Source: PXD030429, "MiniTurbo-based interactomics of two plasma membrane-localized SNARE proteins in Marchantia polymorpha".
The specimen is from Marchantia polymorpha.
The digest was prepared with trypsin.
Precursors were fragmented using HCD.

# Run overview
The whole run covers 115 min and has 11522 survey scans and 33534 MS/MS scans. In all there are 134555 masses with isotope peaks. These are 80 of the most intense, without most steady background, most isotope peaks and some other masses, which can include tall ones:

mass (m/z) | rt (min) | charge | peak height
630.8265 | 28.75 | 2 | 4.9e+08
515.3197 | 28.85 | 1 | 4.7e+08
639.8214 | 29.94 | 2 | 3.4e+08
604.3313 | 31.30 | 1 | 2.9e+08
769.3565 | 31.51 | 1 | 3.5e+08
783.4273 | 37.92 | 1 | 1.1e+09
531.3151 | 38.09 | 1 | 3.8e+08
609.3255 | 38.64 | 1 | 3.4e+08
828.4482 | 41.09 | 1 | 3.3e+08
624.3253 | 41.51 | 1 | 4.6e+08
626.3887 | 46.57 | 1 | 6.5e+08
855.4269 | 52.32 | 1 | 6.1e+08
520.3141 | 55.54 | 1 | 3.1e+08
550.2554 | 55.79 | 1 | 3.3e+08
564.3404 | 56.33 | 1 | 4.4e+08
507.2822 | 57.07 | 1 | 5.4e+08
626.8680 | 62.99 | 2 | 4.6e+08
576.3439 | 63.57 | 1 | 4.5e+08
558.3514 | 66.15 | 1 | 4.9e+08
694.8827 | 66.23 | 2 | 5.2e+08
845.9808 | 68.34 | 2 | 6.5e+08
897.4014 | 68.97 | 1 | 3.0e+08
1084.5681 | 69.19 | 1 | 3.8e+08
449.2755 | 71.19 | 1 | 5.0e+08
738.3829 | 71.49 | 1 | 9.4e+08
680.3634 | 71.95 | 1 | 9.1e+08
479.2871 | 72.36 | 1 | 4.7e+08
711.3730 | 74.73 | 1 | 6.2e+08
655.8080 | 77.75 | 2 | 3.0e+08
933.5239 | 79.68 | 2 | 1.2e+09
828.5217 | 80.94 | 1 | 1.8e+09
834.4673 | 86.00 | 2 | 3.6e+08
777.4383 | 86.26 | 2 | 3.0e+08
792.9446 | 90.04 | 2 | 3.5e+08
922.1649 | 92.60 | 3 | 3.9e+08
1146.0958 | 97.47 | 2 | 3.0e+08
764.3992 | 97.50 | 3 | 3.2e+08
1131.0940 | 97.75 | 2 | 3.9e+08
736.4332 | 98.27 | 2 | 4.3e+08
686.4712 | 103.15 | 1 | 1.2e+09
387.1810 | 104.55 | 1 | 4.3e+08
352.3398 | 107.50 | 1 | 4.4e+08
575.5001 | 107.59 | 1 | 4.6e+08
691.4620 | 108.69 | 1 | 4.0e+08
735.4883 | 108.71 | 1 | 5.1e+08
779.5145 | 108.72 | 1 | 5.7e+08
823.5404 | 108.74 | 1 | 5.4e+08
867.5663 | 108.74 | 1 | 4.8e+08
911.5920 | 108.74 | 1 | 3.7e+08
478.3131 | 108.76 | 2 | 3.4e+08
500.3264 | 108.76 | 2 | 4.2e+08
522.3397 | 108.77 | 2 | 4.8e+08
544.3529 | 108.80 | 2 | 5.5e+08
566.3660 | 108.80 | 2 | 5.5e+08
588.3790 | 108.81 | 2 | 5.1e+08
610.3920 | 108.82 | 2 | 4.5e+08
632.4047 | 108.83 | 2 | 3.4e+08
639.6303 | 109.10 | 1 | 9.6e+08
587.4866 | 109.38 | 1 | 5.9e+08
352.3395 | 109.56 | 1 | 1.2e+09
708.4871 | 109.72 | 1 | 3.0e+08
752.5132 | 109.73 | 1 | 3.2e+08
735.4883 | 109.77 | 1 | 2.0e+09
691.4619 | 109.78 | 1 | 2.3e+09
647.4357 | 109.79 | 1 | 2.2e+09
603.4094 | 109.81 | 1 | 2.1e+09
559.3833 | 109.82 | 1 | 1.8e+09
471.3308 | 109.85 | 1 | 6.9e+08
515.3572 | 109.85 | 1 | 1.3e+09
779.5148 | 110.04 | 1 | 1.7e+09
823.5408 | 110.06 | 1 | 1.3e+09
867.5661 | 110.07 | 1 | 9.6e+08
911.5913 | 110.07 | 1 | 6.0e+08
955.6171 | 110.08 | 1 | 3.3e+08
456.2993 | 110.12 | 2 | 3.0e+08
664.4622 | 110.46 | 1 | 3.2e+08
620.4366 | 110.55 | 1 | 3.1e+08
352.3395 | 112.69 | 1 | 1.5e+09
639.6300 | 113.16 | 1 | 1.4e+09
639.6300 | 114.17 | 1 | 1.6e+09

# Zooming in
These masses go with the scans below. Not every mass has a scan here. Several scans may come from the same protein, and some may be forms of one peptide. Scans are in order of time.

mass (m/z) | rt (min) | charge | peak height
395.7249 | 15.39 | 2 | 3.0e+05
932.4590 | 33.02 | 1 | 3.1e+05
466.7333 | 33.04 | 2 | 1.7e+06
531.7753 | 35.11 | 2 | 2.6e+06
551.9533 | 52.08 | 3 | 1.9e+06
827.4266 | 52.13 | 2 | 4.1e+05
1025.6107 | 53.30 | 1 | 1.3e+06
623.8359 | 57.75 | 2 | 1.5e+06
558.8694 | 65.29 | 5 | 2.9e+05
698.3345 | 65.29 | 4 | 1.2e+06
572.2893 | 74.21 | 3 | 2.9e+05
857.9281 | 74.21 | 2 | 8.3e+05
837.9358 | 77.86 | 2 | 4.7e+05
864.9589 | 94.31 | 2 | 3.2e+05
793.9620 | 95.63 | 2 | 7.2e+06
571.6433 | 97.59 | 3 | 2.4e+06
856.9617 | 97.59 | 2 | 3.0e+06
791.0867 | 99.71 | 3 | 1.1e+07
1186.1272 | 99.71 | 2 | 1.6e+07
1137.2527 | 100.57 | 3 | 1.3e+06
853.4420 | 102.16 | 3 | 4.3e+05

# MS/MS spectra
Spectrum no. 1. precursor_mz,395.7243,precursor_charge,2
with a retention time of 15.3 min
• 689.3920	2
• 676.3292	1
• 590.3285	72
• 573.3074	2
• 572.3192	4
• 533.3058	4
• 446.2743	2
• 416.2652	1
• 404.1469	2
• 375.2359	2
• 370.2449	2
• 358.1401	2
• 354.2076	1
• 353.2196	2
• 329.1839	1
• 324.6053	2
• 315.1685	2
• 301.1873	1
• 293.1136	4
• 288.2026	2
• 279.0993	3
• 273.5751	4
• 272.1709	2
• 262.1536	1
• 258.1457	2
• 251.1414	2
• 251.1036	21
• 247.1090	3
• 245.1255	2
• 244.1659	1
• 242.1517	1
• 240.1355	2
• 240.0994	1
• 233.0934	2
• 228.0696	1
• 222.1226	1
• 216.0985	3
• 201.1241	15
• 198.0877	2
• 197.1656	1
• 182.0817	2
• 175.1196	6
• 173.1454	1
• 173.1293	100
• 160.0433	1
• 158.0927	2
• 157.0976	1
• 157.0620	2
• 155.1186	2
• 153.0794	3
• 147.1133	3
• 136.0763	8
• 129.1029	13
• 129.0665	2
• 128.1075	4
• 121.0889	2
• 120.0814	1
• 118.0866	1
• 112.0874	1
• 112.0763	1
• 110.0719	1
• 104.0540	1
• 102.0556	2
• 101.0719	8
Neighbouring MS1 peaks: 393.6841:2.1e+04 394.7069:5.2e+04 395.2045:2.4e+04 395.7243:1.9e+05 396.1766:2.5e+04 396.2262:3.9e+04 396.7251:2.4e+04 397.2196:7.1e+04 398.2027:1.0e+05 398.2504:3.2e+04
Match: TVGSAISR (near certain, 99%)
Peak assignments: 112.0874 [Imm-R-NH3] | 129.1029 [int(VG-CO)] | 157.0976 [int(VG)] | 158.0927 [y1-NH3+] | 173.1293 [a2+] | 175.1196 [y1+] | 198.0877 [int(GSA-H2O)] | 201.1241 [b2+] | 216.0985 [int(GSA)] | 240.1355 [b3-H2O+] | 245.1255 [y2-NH3+] | 258.1457 [b3+] | 262.1536 [y2+] | 315.1685 [int(VGSA)] | 329.1839 [int(GSAI)] | 375.2359 [y3+] | 446.2743 [y4+] | 533.3058 [y5+] | 572.3192 [y6-H2O+] | 590.3285 [y6+] | 689.3920 [y7+]

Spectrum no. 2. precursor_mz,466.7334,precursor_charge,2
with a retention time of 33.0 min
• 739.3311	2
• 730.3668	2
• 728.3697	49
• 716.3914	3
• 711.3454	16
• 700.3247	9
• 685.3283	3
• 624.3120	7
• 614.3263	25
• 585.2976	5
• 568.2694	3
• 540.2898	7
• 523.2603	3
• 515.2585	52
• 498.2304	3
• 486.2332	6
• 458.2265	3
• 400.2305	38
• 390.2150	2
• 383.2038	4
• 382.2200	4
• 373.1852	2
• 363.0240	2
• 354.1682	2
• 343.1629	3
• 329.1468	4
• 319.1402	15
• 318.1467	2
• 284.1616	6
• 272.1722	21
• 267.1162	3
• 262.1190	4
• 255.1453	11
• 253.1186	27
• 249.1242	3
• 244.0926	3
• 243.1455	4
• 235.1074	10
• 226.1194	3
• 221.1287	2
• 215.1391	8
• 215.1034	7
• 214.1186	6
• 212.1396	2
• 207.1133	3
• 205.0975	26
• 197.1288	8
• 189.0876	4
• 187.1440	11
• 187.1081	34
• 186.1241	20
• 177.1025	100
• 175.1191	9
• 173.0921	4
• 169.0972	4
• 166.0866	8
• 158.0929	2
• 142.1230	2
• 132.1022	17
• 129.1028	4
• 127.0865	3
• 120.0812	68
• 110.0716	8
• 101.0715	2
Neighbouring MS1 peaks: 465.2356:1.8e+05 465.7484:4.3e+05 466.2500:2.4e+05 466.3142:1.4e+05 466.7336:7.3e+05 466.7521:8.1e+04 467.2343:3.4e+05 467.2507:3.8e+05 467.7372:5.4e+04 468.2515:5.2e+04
Match: GFNVDQPR (near certain, 99%)
Peak assignments: 101.0715 [Imm-Q] | 120.0812 [Imm-F] | 158.0929 [y1-NH3+] | 175.1191 [y1+] | 177.1025 [a2+] | 186.1241 [int(NV-CO)] | 187.1081 [int(VD-CO)] | 205.0975 [b2+] | 214.1186 [int(NV)] | 215.1034 [int(VD)] | 226.1194 [int(QP)] | 244.0926 [int(DQ)] | 249.1242 [y4-H2O++] | 255.1453 [y2-NH3+] | 262.1190 [int(FN)] | 272.1722 [y2+] | 319.1402 [b3+] | 329.1468 [int(NVD)] | 343.1629 [int(VDQ)] | 382.2200 [y3-H2O+] | 383.2038 [y3-NH3+] | 400.2305 [y3+] | 498.2304 [y4-NH3+] | 515.2585 [y4+] | 614.3263 [y5+] | 711.3454 [y6-NH3+] | 728.3697 [y6+]

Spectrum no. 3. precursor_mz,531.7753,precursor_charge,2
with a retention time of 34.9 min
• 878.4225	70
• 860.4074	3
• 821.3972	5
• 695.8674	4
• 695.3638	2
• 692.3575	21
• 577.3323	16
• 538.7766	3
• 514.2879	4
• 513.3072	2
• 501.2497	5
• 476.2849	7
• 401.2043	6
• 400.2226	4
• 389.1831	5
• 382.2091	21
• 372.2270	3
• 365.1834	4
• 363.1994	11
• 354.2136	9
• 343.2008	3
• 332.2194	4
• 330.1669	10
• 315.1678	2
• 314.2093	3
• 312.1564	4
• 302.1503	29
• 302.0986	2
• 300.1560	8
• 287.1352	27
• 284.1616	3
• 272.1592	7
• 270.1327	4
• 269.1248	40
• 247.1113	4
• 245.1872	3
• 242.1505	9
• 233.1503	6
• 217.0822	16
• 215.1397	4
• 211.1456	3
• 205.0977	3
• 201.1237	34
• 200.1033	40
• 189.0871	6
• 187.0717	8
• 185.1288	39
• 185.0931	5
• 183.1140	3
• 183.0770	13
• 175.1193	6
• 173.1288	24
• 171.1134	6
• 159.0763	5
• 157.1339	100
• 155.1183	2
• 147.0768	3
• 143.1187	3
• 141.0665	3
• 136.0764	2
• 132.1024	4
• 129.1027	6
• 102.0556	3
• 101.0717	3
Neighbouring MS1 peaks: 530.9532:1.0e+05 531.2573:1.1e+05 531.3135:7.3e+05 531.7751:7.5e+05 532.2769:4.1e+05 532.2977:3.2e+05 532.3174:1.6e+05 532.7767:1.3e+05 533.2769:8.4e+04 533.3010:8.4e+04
Match: ALGEDTISTR (near certain, 99%)
Peak assignments: 102.0556 [Imm-E] | 157.1339 [a2+] | 175.1193 [y1+] | 185.1288 [b2+] | 242.1505 [b3+] | 300.1560 [int(LGE)] | 302.0986 [int(GED)] | 312.1564 [int(DTI-H2O)] | 330.1669 [int(DTI)] | 363.1994 [y3+] | 476.2849 [y4+] | 577.3323 [y5+] | 692.3575 [y6+] | 821.3972 [y7+] | 860.4074 [y8-H2O+] | 878.4225 [y8+]

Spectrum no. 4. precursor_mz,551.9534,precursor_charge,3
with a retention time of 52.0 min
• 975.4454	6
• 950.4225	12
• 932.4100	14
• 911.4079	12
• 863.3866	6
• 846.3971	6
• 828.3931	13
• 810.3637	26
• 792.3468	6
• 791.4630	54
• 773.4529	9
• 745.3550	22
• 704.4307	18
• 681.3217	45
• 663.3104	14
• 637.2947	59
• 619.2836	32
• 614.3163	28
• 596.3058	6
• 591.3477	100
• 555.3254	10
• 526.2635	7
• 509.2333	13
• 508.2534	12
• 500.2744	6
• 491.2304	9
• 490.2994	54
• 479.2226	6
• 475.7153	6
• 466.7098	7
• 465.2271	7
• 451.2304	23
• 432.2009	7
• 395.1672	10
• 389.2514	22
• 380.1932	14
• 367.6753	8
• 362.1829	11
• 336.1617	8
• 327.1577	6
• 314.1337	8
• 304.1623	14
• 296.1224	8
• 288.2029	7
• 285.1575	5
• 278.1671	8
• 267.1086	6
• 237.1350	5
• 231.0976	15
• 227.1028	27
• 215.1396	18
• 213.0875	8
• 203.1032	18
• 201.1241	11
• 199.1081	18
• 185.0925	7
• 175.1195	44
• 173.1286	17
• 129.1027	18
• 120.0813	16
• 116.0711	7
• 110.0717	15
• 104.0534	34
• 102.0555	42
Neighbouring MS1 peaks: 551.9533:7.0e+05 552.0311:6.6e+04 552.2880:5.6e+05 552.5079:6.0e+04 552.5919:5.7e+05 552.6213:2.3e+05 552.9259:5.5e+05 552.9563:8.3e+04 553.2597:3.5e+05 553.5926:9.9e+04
Match: EIHEQPESLTTTLR (near certain, 99%)
Peak assignments: 102.0555 [a1+] | 110.0717 [Imm-H] | 173.1286 [int(SL-CO)] | 175.1195 [y1+] | 185.0925 [int(TT-H2O)] | 199.1081 [int(PE-CO)] | 201.1241 [int(SL)] | 203.1032 [int(TT)] | 215.1396 [a2+] | 227.1028 [int(PE)] | 267.1086 [int(HE)] | 288.2029 [y2+] | 296.1224 [int(PES-H2O)] | 314.1337 [int(PES)] | 362.1829 [b3-H2O+] | 367.6753 [b6++] | 380.1932 [b3+] | 389.2514 [y3+] | 395.1672 [int(HEQ)] | 432.2009 [b7++] | 466.7098 [b8-H2O++] | 475.7153 [b8++] | 490.2994 [y4+] | 491.2304 [b4-H2O+] | 500.2744 [y9-H2O++] | 508.2534 [int(IHEQ)] | 509.2333 [b4+] | 591.3477 [y5+] | 619.2836 [b5-H2O+] | 637.2947 [b5+] | 704.4307 [y6+] | 773.4529 [y7-H2O+] | 791.4630 [y7+] | 863.3866 [b7+] | 932.4100 [b8-H2O+] | 950.4225 [b8+]
Apparently also in the isolation window: KLDEAGMTEETFER (3+), giving 304.1623 [y2+] | 451.2304 [y3+] | 614.3163 [b6+] | 681.3217 [y5+] | 745.3550 [b7+] | 810.3637 [y6+] | 911.4079 [y7+] | 975.4454 [b9+]

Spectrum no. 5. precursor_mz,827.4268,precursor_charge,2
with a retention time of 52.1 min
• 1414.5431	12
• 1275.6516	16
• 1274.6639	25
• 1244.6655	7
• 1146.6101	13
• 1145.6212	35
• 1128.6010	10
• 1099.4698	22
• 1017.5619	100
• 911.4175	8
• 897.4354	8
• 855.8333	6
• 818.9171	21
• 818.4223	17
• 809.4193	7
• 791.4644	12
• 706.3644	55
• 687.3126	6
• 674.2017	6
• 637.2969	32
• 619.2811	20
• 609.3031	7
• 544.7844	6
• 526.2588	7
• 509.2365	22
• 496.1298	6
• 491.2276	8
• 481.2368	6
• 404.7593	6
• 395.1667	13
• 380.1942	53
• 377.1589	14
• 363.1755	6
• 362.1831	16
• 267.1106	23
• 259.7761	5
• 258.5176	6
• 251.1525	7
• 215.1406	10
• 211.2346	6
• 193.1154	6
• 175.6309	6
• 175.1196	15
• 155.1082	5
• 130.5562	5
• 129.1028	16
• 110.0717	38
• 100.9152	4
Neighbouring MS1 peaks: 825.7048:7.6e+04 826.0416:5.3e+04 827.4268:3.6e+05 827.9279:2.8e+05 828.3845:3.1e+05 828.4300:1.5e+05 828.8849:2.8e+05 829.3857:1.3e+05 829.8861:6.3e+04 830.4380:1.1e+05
Same neutral mass as scan 4, in a different charge state and at about the same time. Recurring here: that scan's b3+, b4+, b5+, y1+ and y7+.
Match: EIHEQPESLTTTLR (very likely, 90%)
Peak assignments: 110.0717 [Imm-H] | 175.1196 [y1+] | 215.1406 [a2+] | 251.1525 [int(IH)] | 267.1106 [int(HE)] | 362.1831 [b3-H2O+] | 377.1589 [int(HEQ-H2O)] | 380.1942 [b3+] | 395.1667 [int(HEQ)] | 491.2276 [b4-H2O+] | 509.2365 [b4+] | 609.3031 [a5+] | 619.2811 [b5-H2O+] | 637.2969 [b5+] | 706.3644 [y12++] | 791.4644 [y7+] | 818.4223 [precursor-H2O++] | 818.9171 [precursor-NH3++] | 1017.5619 [y9+] | 1128.6010 [y10-NH3+] | 1145.6212 [y10+] | 1274.6639 [y11+]

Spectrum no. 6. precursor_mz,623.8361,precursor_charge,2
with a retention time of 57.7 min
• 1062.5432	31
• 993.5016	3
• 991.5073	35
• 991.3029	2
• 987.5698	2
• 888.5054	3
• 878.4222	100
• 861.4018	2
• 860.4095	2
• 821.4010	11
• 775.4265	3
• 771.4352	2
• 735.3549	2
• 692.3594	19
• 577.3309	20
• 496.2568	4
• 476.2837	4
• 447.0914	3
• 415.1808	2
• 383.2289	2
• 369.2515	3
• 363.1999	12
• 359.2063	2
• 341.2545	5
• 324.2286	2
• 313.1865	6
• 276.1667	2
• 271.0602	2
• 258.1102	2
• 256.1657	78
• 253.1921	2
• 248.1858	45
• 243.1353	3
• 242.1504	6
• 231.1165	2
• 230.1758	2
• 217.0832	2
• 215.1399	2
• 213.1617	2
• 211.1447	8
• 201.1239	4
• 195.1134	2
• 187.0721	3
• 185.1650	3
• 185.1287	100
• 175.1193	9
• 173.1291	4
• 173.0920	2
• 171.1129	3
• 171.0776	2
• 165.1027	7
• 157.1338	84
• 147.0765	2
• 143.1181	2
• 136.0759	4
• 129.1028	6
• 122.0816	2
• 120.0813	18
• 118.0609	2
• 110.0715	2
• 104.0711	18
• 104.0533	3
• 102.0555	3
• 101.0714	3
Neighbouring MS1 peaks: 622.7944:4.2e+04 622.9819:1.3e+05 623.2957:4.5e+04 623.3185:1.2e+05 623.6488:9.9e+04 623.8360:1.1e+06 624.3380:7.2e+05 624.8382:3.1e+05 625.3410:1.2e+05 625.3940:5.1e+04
Relative to scan 3, this peptide measures about 184.12 Da heavier. Recurring here: scan 3's b2+, y1+, y3+, y4+, y5+, y6+, y7+ and y8+.
Match: ALALGEDTISTR (near certain, 99%)
Peak assignments: 102.0555 [Imm-E] | 143.1181 [int(LG-CO)] | 157.1338 [a2+] | 171.1129 [int(LG)] | 173.1291 [int(IS-CO)] | 175.1193 [y1+] | 185.1287 [b2+] | 187.0721 [int(GE)] | 201.1239 [int(IS)] | 215.1399 [int(TI)] | 217.0832 [int(DT)] | 242.1504 [int(ALG)] | 256.1657 [b3+] | 276.1667 [y2+] | 341.2545 [a4+] | 363.1999 [y3+] | 369.2515 [b4+] | 415.1808 [int(LGED)] | 476.2837 [y4+] | 496.2568 [y9++] | 577.3309 [y5+] | 692.3594 [y6+] | 821.4010 [y7+] | 860.4095 [y8-H2O+] | 861.4018 [y8-NH3+] | 878.4222 [y8+] | 991.5073 [y9+] | 1062.5432 [y10+]

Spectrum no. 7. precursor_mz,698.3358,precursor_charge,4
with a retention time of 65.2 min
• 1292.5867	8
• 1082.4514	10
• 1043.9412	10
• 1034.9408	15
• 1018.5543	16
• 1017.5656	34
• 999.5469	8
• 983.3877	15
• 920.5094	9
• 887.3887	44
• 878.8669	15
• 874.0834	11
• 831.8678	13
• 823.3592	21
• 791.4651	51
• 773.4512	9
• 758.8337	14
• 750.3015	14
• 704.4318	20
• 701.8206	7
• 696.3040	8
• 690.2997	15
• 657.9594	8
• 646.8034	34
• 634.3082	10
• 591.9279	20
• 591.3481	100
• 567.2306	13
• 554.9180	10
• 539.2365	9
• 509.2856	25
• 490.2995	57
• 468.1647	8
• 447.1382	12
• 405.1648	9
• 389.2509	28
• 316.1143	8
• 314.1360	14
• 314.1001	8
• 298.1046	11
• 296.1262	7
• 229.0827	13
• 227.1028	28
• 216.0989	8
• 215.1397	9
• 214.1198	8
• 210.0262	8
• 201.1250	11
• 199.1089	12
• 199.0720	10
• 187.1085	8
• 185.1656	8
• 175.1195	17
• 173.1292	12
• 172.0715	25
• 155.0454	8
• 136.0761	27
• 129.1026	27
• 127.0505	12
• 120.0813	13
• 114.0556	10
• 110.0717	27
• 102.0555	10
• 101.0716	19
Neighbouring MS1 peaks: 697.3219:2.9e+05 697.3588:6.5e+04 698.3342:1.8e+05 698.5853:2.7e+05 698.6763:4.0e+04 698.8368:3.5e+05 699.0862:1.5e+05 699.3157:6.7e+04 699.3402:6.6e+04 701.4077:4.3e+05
Relative to scan 5, this peptide measures about 1136.48 Da heavier. Shared peaks include that scan's y1+, y7+ and y9+.
Match: GNYDHYMQKEIHEQPESLTTTLR (near certain, 99%)
Peak assignments: 101.0716 [Imm-Q] | 102.0555 [Imm-E] | 110.0717 [Imm-H] | 136.0761 [Imm-Y] | 155.0454 [b2-NH3+] | 172.0715 [b2+] | 173.1292 [int(SL-CO)] | 175.1195 [y1+] | 199.1089 [int(PE-CO)] | 201.1250 [int(SL)] | 215.1397 [int(LT)] | 227.1028 [int(PE)] | 296.1262 [int(PES-H2O)] | 314.1360 [int(PES)] | 389.2509 [y3+] | 490.2995 [y4+] | 509.2856 [y9++] | 591.3481 [y5+] | 591.9279 [b14+++] | 696.3040 [b17+++] | 704.4318 [y6+] | 758.8337 [b12++] | 773.4512 [y7-H2O+] | 791.4651 [y7+] | 823.3592 [b13++] | 878.8669 [b14-NH3++] | 887.3887 [b14++] | 920.5094 [y8+] | 999.5469 [y9-H2O+] | 1017.5656 [y9+] | 1034.9408 [b17-H2O++]

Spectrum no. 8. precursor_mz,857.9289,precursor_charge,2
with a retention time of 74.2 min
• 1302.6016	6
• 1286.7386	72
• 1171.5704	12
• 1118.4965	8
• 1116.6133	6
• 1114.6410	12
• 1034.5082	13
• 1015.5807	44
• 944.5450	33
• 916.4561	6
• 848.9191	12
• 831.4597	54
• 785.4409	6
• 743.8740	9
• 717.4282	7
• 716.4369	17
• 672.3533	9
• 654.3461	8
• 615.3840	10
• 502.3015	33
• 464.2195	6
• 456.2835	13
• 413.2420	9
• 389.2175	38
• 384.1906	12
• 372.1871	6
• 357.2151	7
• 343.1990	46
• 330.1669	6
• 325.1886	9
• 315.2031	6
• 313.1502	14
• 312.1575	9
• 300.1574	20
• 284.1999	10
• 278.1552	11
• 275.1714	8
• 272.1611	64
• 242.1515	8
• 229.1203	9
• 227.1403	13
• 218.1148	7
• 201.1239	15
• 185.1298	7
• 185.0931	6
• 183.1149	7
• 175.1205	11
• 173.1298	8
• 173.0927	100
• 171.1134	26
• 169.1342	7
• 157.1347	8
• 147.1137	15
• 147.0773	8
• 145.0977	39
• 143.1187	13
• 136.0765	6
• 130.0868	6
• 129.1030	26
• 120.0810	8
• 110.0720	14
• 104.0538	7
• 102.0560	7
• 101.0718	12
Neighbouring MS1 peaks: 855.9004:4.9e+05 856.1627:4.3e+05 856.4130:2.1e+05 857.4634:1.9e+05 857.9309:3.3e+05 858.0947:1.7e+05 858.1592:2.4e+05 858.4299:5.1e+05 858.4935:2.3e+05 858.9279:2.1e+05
Match: EVALMHSEGILAGEMK (near certain, 99%)
Peak assignments: 102.0560 [a1+] | 104.0538 [Imm-M] | 110.0720 [Imm-H] | 129.1030 [y1-H2O+] | 130.0868 [y1-NH3+] | 147.1137 [y1+] | 201.1239 [a2+] | 229.1203 [b2+] | 242.1515 [int(LAG)] | 272.1611 [a3+] | 278.1552 [y2+] | 284.1999 [int(VAL)] | 300.1574 [b3+] | 413.2420 [b4+] | 464.2195 [y4+] | 743.8740 [y14++] | 848.9191 [precursor-H2O++] | 1034.5082 [y10+] | 1171.5704 [y11+]

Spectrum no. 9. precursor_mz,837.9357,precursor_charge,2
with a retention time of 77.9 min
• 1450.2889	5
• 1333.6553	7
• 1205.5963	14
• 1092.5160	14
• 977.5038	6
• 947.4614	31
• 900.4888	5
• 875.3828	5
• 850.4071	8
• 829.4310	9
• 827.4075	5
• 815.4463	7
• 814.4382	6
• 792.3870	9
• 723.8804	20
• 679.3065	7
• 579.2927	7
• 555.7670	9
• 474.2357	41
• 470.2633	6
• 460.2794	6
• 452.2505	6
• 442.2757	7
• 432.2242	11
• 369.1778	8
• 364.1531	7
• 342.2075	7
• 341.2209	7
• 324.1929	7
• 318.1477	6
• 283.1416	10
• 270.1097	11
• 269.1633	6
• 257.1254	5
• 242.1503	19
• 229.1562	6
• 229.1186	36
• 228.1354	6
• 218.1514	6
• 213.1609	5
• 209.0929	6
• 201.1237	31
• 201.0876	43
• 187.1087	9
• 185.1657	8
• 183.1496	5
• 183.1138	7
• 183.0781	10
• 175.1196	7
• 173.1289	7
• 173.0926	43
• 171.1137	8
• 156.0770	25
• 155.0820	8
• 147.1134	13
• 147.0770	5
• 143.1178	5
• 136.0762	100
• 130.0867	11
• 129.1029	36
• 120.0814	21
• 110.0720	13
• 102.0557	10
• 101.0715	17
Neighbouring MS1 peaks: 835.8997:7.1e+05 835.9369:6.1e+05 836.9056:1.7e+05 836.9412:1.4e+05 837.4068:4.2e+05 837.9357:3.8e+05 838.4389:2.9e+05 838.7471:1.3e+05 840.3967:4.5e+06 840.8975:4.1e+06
Match: EVLQLDEEMKELAK (near certain, 99%)
Peak assignments: 101.0715 [Imm-Q] | 102.0557 [a1+] | 129.1029 [y1-H2O+] | 130.0867 [y1-NH3+] | 147.1134 [y1+] | 201.1237 [a2+] | 218.1514 [y2+] | 229.1186 [b2+] | 324.1929 [b3-H2O+] | 341.2209 [int(VLQ)] | 342.2075 [b3+] | 452.2505 [b4-H2O+] | 460.2794 [y4+] | 470.2633 [b4+] | 723.8804 [y12++] | 827.4075 [b7+] | 829.4310 [precursor-NH3++] | 977.5038 [y8+] | 1092.5160 [y9+] | 1205.5963 [y10+] | 1333.6553 [y11+]

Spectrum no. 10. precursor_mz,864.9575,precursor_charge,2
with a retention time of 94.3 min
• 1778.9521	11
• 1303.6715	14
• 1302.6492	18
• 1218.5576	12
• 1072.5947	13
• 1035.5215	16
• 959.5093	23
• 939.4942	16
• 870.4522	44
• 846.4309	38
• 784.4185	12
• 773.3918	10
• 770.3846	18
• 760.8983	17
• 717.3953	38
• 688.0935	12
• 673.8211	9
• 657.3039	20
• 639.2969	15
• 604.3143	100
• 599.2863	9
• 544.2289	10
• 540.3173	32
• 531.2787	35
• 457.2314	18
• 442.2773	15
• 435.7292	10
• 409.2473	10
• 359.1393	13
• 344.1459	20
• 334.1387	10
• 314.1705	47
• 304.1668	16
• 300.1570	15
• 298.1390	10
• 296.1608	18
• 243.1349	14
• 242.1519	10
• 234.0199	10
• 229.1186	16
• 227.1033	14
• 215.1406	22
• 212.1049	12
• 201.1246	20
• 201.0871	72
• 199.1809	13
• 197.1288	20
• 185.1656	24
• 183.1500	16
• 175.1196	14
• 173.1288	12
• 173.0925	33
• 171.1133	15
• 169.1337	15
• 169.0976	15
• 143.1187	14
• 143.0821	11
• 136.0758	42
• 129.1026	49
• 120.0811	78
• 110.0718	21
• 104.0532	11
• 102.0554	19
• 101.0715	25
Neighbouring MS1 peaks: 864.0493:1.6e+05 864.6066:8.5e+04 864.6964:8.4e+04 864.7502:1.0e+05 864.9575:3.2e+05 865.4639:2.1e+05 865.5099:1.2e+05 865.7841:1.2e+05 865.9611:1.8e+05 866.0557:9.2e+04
Match: EAIIDDLLELPNM(ox)VK (near certain, 99%)
Peak assignments: 102.0554 [a1+] | 104.0532 [Imm-M] | 129.1026 [y1-H2O+] | 173.0925 [a2+] | 201.0871 [b2+] | 296.1608 [b3-H2O+] | 314.1705 [b3+] | 409.2473 [b4-H2O+] | 604.3143 [y5+] | 639.2969 [b6-H2O+] | 657.3039 [b6+] | 717.3953 [y6+] | 770.3846 [b7+] | 846.4309 [y7+] | 959.5093 [y8+] | 1072.5947 [y9+] | 1302.6492 [y11+]

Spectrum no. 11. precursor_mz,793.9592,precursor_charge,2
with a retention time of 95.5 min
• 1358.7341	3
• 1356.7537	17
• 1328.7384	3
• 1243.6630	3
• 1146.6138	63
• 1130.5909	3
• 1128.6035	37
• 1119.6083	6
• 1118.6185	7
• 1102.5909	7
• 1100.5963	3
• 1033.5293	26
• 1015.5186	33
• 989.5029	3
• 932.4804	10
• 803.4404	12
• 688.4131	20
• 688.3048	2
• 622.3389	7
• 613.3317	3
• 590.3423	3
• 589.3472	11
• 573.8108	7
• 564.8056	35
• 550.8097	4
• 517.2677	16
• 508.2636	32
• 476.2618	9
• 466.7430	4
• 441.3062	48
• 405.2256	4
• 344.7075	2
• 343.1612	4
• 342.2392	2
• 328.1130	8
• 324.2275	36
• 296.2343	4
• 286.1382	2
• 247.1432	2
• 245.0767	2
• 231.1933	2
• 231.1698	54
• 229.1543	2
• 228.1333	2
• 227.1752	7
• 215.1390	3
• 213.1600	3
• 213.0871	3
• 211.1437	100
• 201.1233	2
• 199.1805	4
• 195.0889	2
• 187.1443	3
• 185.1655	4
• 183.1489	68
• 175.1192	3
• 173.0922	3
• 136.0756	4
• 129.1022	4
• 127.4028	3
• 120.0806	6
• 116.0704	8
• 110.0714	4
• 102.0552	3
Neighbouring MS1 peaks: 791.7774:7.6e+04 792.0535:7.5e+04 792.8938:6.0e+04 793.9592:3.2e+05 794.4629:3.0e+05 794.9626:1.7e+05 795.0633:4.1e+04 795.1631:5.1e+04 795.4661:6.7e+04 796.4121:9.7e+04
Match: HGPLALVDETLPIIV (near certain, 99%)
Peak assignments: 102.0552 [Imm-E] | 110.0714 [Imm-H] | 183.1489 [int(PL-CO)] | 187.1443 [int(TL-CO)] | 195.0889 [b2+] | 199.1805 [int(II-CO)] | 211.1437 [int(PL)] | 213.1600 [y2-H2O+] | 215.1390 [int(TL)] | 227.1752 [int(II)] | 231.1698 [y2+] | 245.0767 [int(DE)] | 324.2275 [int(LPI)] | 344.7075 [b7++] | 405.2256 [b4+] | 441.3062 [y4+] | 466.7430 [b9++] | 476.2618 [b5+] | 508.2636 [b10-H2O++] | 517.2677 [b10++] | 564.8056 [b11-H2O++] | 573.8108 [b11++] | 589.3472 [b6+] | 613.3317 [b12-H2O++] | 622.3389 [b12++] | 688.4131 [b7+] | 803.4404 [b8+] | 932.4804 [b9+] | 1015.5186 [b10-H2O+] | 1033.5293 [b10+] | 1118.6185 [a11+] | 1128.6035 [b11-H2O+] | 1146.6138 [b11+] | 1243.6630 [b12+] | 1356.7537 [b13+]

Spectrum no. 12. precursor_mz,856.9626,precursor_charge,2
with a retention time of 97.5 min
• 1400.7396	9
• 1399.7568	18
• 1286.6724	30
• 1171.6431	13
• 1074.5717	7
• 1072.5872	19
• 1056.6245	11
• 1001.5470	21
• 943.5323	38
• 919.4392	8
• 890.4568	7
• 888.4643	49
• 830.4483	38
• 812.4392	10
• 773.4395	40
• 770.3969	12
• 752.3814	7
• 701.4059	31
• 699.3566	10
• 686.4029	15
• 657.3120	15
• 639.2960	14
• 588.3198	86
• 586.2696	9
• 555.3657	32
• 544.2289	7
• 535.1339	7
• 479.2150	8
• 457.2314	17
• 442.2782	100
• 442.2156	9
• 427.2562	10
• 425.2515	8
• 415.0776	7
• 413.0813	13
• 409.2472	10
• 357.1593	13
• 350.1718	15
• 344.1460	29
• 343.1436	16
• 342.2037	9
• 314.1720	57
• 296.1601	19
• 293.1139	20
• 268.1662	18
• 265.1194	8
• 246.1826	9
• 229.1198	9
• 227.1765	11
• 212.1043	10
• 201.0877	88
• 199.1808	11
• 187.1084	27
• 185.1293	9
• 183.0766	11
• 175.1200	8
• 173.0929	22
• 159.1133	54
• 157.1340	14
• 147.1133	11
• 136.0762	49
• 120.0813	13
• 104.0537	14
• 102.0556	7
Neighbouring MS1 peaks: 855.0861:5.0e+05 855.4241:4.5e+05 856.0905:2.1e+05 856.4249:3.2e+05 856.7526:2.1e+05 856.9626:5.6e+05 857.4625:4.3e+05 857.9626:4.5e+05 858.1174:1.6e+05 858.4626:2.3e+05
Against scan 10, this peptide measures about 15.99 Da lighter. The peaks in common include that scan's b2+, b3+, b6+ and b7+. Shifted by that mass: scan 10's y5+ to 588.3198, y6+ to 701.4059, y7+ to 830.4483, y8+ to 943.5323, y9+ to 1056.6245.
Match: EAIIDDLLELPNMVK (near certain, 99%)
Peak assignments: 102.0556 [a1+] | 104.0537 [Imm-M] | 147.1133 [y1+] | 157.1340 [int(AI-CO)] | 173.0929 [a2+] | 183.0766 [b2-H2O+] | 185.1293 [int(AI)] | 199.1808 [int(II-CO)] | 201.0877 [b2+] | 212.1043 [int(PN)] | 227.1765 [int(II)] | 229.1198 [int(ID)] | 246.1826 [y2+] | 296.1601 [b3-H2O+] | 314.1720 [b3+] | 342.2037 [int(IID)] | 343.1436 [int(PNM)] | 344.1460 [int(IDD)] | 409.2472 [b4-H2O+] | 427.2562 [b4+] | 442.2156 [int(PNMV)] | 457.2314 [int(IIDD)] | 588.3198 [y5+] | 639.2960 [b6-H2O+] | 657.3120 [b6+] | 701.4059 [y6+] | 752.3814 [b7-H2O+] | 770.3969 [b7+] | 812.4392 [y7-H2O+] | 830.4483 [y7+] | 943.5323 [y8+] | 1056.6245 [y9+] | 1171.6431 [y10+] | 1286.6724 [y11+] | 1399.7568 [y12+]

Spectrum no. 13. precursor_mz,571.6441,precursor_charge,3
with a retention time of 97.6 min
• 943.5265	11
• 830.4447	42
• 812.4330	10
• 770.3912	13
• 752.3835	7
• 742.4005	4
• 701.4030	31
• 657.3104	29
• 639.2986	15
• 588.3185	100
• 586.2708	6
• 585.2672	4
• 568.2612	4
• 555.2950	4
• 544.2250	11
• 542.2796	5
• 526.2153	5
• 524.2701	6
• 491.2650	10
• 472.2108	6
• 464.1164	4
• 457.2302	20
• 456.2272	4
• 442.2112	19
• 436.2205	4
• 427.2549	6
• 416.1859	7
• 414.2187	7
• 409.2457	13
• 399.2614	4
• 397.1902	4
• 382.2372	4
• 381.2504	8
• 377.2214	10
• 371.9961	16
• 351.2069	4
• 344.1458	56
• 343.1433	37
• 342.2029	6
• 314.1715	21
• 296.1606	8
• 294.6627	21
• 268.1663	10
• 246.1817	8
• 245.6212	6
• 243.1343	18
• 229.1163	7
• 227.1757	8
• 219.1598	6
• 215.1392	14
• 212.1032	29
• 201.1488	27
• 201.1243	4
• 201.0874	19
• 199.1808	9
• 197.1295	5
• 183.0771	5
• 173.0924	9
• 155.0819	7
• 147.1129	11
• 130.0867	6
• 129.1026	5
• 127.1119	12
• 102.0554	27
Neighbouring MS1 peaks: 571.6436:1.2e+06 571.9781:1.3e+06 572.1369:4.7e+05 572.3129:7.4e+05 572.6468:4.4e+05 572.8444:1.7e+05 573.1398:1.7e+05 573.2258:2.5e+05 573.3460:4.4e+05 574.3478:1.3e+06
Same neutral mass as scan 12, at another charge and at about the same time. Shared peaks include scan 12's b6+, b7+, y1+, y2+, y5+, y6+, y7+ and y8+.
Match: EAIIDDLLELPNMVK (near certain, 99%)
Peak assignments: 102.0554 [a1+] | 129.1026 [y1-H2O+] | 130.0867 [y1-NH3+] | 147.1129 [y1+] | 173.0924 [a2+] | 183.0771 [b2-H2O+] | 199.1808 [int(II-CO)] | 201.0874 [b2+] | 201.1243 [int(ID-CO)] | 212.1032 [int(PN)] | 215.1392 [int(LE-CO)] | 227.1757 [int(II)] | 229.1163 [int(ID)] | 243.1343 [int(LE)] | 246.1817 [y2+] | 294.6627 [y5++] | 296.1606 [b3-H2O+] | 314.1715 [b3+] | 342.2029 [int(IID)] | 343.1433 [int(PNM)] | 344.1458 [int(IDD)] | 351.2069 [y6++] | 377.2214 [y3+] | 399.2614 [a4+] | 409.2457 [b4-H2O+] | 427.2549 [b4+] | 442.2112 [int(PNMV)] | 456.2272 [int(LPNM)] | 457.2302 [int(IIDD)] | 491.2650 [y4+] | 524.2701 [b5-H2O+] | 542.2796 [b5+] | 588.3185 [y5+] | 639.2986 [b6-H2O+] | 657.3104 [b6+] | 701.4030 [y6+] | 742.4005 [a7+] | 752.3835 [b7-H2O+] | 770.3912 [b7+] | 812.4330 [y7-H2O+] | 830.4447 [y7+] | 943.5265 [y8+]

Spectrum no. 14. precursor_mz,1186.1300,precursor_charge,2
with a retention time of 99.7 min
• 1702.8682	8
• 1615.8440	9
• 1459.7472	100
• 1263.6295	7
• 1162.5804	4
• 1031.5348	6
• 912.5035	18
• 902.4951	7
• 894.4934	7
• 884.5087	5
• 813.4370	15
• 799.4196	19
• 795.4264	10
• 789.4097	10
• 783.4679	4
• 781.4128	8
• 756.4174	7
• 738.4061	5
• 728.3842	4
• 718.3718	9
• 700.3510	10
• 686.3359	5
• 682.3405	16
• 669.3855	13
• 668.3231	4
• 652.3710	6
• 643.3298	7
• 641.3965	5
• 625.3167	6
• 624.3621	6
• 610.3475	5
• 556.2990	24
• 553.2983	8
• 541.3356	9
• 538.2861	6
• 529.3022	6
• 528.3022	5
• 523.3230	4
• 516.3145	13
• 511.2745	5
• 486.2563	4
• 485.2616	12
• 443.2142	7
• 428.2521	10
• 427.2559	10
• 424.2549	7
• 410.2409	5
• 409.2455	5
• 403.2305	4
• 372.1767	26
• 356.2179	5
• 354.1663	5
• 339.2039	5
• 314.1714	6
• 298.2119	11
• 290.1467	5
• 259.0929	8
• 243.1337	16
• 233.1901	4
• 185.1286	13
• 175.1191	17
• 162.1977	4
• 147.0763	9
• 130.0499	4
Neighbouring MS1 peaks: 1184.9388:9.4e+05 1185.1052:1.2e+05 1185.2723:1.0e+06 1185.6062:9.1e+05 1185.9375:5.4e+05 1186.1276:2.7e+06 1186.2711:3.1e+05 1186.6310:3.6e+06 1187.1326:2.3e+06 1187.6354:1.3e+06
Match: ALLEELSGVPVTMEIASDLLDR (near certain, 99%)
Peak assignments: 175.1191 [y1+] | 185.1286 [b2+] | 243.1337 [int(LE)] | 259.0929 [int(EE)] | 290.1467 [y2+] | 298.2119 [b3+] | 314.1714 [int(EIA)] | 354.1663 [int(LEE-H2O)] | 356.2179 [int(LLE)] | 372.1767 [int(LEE)] | 403.2305 [y3+] | 409.2455 [b4-H2O+] | 427.2559 [b4+] | 485.2616 [int(LLEE)] | 516.3145 [y4+] | 528.3022 [a5+] | 538.2861 [b5-H2O+] | 556.2990 [b5+] | 669.3855 [b6+] | 718.3718 [y6+] | 738.4061 [b7-H2O+] | 756.4174 [b7+] | 789.4097 [y7+] | 795.4264 [b8-H2O+] | 799.4196 [y15-H2O++] | 813.4370 [b8+] | 884.5087 [a9+] | 894.4934 [b9-H2O+] | 902.4951 [y8+] | 912.5035 [b9+] | 1031.5348 [y9+] | 1162.5804 [y10+] | 1263.6295 [y11+] | 1459.7472 [y13+] | 1615.8440 [y15+] | 1702.8682 [y16+]

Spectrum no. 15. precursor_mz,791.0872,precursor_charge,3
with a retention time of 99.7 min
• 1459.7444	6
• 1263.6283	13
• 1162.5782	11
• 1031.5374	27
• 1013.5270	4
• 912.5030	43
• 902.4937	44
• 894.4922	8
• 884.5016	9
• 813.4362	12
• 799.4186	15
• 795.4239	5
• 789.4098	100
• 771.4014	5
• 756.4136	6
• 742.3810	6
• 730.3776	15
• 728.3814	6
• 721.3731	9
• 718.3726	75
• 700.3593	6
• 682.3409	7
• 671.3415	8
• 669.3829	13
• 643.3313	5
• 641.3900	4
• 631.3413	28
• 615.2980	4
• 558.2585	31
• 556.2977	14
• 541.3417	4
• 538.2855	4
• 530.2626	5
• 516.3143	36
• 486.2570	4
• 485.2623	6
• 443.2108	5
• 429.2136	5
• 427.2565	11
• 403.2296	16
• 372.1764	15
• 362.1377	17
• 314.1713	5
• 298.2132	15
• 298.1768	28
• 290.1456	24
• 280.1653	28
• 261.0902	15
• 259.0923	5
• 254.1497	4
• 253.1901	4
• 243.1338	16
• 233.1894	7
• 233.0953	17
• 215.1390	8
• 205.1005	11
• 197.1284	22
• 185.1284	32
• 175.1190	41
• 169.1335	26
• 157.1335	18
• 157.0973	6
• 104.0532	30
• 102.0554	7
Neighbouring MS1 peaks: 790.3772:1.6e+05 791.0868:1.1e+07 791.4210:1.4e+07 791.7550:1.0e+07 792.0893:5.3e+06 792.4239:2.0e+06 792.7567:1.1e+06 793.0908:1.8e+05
The same neutral mass as scan 14, in a different charge state and at about the same time. Recurring here: scan 14's y4+, y6+, y7+, y8+, y9+, y10+, y11+ and y13+.
Match: ALLEELSGVPVTMEIASDLLDR (near certain, 99%)
Peak assignments: 102.0554 [Imm-E] | 104.0532 [Imm-M] | 157.0973 [int(GV)] | 157.1335 [a2+] | 169.1335 [int(VP-CO)] | 175.1190 [y1+] | 185.1284 [b2+] | 197.1284 [int(VP)] | 205.1005 [int(TM-CO)] | 215.1390 [int(LE-CO)] | 233.0953 [int(TM)] | 243.1338 [int(LE)] | 254.1497 [int(GVP)] | 259.0923 [int(EE)] | 261.0902 [int(ME)] | 280.1653 [int(PVT-H2O)] | 290.1456 [y2+] | 298.1768 [int(PVT)] | 298.2132 [b3+] | 314.1713 [int(EIA)] | 362.1377 [int(TME)] | 372.1764 [int(LEE)] | 403.2296 [y3+] | 427.2565 [b4+] | 429.2136 [int(PVTM)] | 485.2623 [int(LLEE)] | 516.3143 [y4+] | 538.2855 [b5-H2O+] | 556.2977 [b5+] | 558.2585 [int(PVTME)] | 631.3413 [y5+] | 641.3900 [a6+] | 669.3829 [b6+] | 671.3415 [int(PVTMEI)] | 700.3593 [y6-H2O+] | 718.3726 [y6+] | 721.3731 [y13-H2O++] | 730.3776 [y13++] | 756.4136 [b7+] | 771.4014 [y7-H2O+] | 789.4098 [y7+] | 795.4239 [b8-H2O+] | 799.4186 [y15-H2O++] | 813.4362 [b8+] | 894.4922 [b9-H2O+] | 902.4937 [y8+] | 912.5030 [b9+] | 1013.5270 [y9-H2O+] | 1031.5374 [y9+] | 1162.5782 [y10+] | 1263.6283 [y11+] | 1459.7444 [y13+]

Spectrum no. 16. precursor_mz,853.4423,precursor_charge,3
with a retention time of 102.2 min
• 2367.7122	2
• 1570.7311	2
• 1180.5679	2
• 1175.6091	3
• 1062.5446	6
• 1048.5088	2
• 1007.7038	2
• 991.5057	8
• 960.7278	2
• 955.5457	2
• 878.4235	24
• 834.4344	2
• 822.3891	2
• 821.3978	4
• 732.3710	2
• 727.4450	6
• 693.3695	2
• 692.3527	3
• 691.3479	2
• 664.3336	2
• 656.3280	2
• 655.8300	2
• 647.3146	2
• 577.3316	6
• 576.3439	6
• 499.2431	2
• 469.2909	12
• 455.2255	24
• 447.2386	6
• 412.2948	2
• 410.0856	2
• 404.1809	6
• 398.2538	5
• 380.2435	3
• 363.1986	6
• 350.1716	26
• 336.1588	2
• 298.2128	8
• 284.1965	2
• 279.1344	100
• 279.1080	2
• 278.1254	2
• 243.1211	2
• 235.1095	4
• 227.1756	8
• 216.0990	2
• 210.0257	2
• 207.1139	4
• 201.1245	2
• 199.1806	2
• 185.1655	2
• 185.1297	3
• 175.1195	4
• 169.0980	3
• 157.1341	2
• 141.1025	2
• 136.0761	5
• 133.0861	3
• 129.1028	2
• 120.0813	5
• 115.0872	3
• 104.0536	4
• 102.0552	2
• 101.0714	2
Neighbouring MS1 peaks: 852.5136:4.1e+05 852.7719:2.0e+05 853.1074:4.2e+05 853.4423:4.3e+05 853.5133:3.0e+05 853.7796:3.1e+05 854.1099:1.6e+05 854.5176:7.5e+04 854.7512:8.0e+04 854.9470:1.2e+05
Match: AYTSQIAVMTMLALALGEDTISTR with an M+2 precursor (near certain, 99%)
Peak assignments: 101.0714 [Imm-Q] | 102.0552 [Imm-E] | 104.0536 [Imm-M] | 136.0761 [Imm-Y] | 175.1195 [y1+] | 207.1139 [a2+] | 235.1095 [b2+] | 284.1965 [int(IAV)] | 298.2128 [int(LAL)] | 336.1588 [b3+] | 363.1986 [y3+] | 577.3316 [y5+] | 647.3146 [b6-NH3+] | 664.3336 [b6+] | 692.3527 [y6+] | 821.3978 [y7+] | 834.4344 [b8+] | 878.4235 [y8+] | 991.5057 [y9+] | 1048.5088 [b10-H2O+] | 1062.5446 [y10+] | 1175.6091 [y11+]

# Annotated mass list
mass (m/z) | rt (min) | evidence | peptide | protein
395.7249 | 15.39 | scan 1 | TVGSAISR | glutamine--fructose-6-phosphate transaminase (isomerizing) (A0A2R6W861)
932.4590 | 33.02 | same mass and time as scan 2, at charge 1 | GFNVDQPR | glutamine--fructose-6-phosphate transaminase (isomerizing) (A0A2R6W861)
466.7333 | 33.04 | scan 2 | GFNVDQPR | glutamine--fructose-6-phosphate transaminase (isomerizing) (A0A2R6W861)
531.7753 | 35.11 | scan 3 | ALGEDTISTR | glutamine--fructose-6-phosphate transaminase (isomerizing) (A0A2R6W861)
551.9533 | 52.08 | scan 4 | EIHEQPESLTTTLR | glutamine--fructose-6-phosphate transaminase (isomerizing) (A0A2R6W861)
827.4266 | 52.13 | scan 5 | EIHEQPESLTTTLR | glutamine--fructose-6-phosphate transaminase (isomerizing) (A0A2R6W861)
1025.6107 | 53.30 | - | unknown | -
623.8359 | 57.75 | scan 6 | ALALGEDTISTR | glutamine--fructose-6-phosphate transaminase (isomerizing) (A0A2R6W861)
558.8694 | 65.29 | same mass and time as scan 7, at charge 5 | GNYDHYMQKEIHEQPESLTTTLR | glutamine--fructose-6-phosphate transaminase (isomerizing) (A0A2R6W861)
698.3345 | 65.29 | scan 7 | GNYDHYMQKEIHEQPESLTTTLR | glutamine--fructose-6-phosphate transaminase (isomerizing) (A0A2R6W861)
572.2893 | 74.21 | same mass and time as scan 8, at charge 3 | EVALMHSEGILAGEMK | glutamine--fructose-6-phosphate transaminase (isomerizing) (A0A2R6W861)
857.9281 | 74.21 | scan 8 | EVALMHSEGILAGEMK | glutamine--fructose-6-phosphate transaminase (isomerizing) (A0A2R6W861)
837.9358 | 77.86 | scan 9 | EVLQLDEEMKELAK | glutamine--fructose-6-phosphate transaminase (isomerizing) (A0A2R6W861)
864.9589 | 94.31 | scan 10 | EAIIDDLLELPNM(ox)VK | glutamine--fructose-6-phosphate transaminase (isomerizing) (A0A2R6W861)
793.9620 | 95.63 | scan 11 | HGPLALVDETLPIIV | glutamine--fructose-6-phosphate transaminase (isomerizing) (A0A2R6W861)
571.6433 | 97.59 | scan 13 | EAIIDDLLELPNMVK | glutamine--fructose-6-phosphate transaminase (isomerizing) (A0A2R6W861)
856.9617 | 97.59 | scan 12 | EAIIDDLLELPNMVK | glutamine--fructose-6-phosphate transaminase (isomerizing) (A0A2R6W861)
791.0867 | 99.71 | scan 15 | ALLEELSGVPVTMEIASDLLDR | glutamine--fructose-6-phosphate transaminase (isomerizing) (A0A2R6W861)
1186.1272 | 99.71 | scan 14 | ALLEELSGVPVTMEIASDLLDR | glutamine--fructose-6-phosphate transaminase (isomerizing) (A0A2R6W861)
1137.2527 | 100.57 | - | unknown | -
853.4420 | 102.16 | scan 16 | AYTSQIAVMTMLALALGEDTISTR with an M+2 precursor | glutamine--fructose-6-phosphate transaminase (isomerizing) (A0A2R6W861)

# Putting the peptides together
- Scans 1, 2, 3, 4, 5, 6, 7, 8, 9, 10, 11, 12, 13, 14, 15 and 16: 12 peptides of glutamine--fructose-6-phosphate transaminase (isomerizing) (MARPO_0131s0027, A0A2R6W861). These scans cover residues 326-348, 397-418, 460-467, 488-511, 515-543, 572-602 and 678-685 of its 694 residues.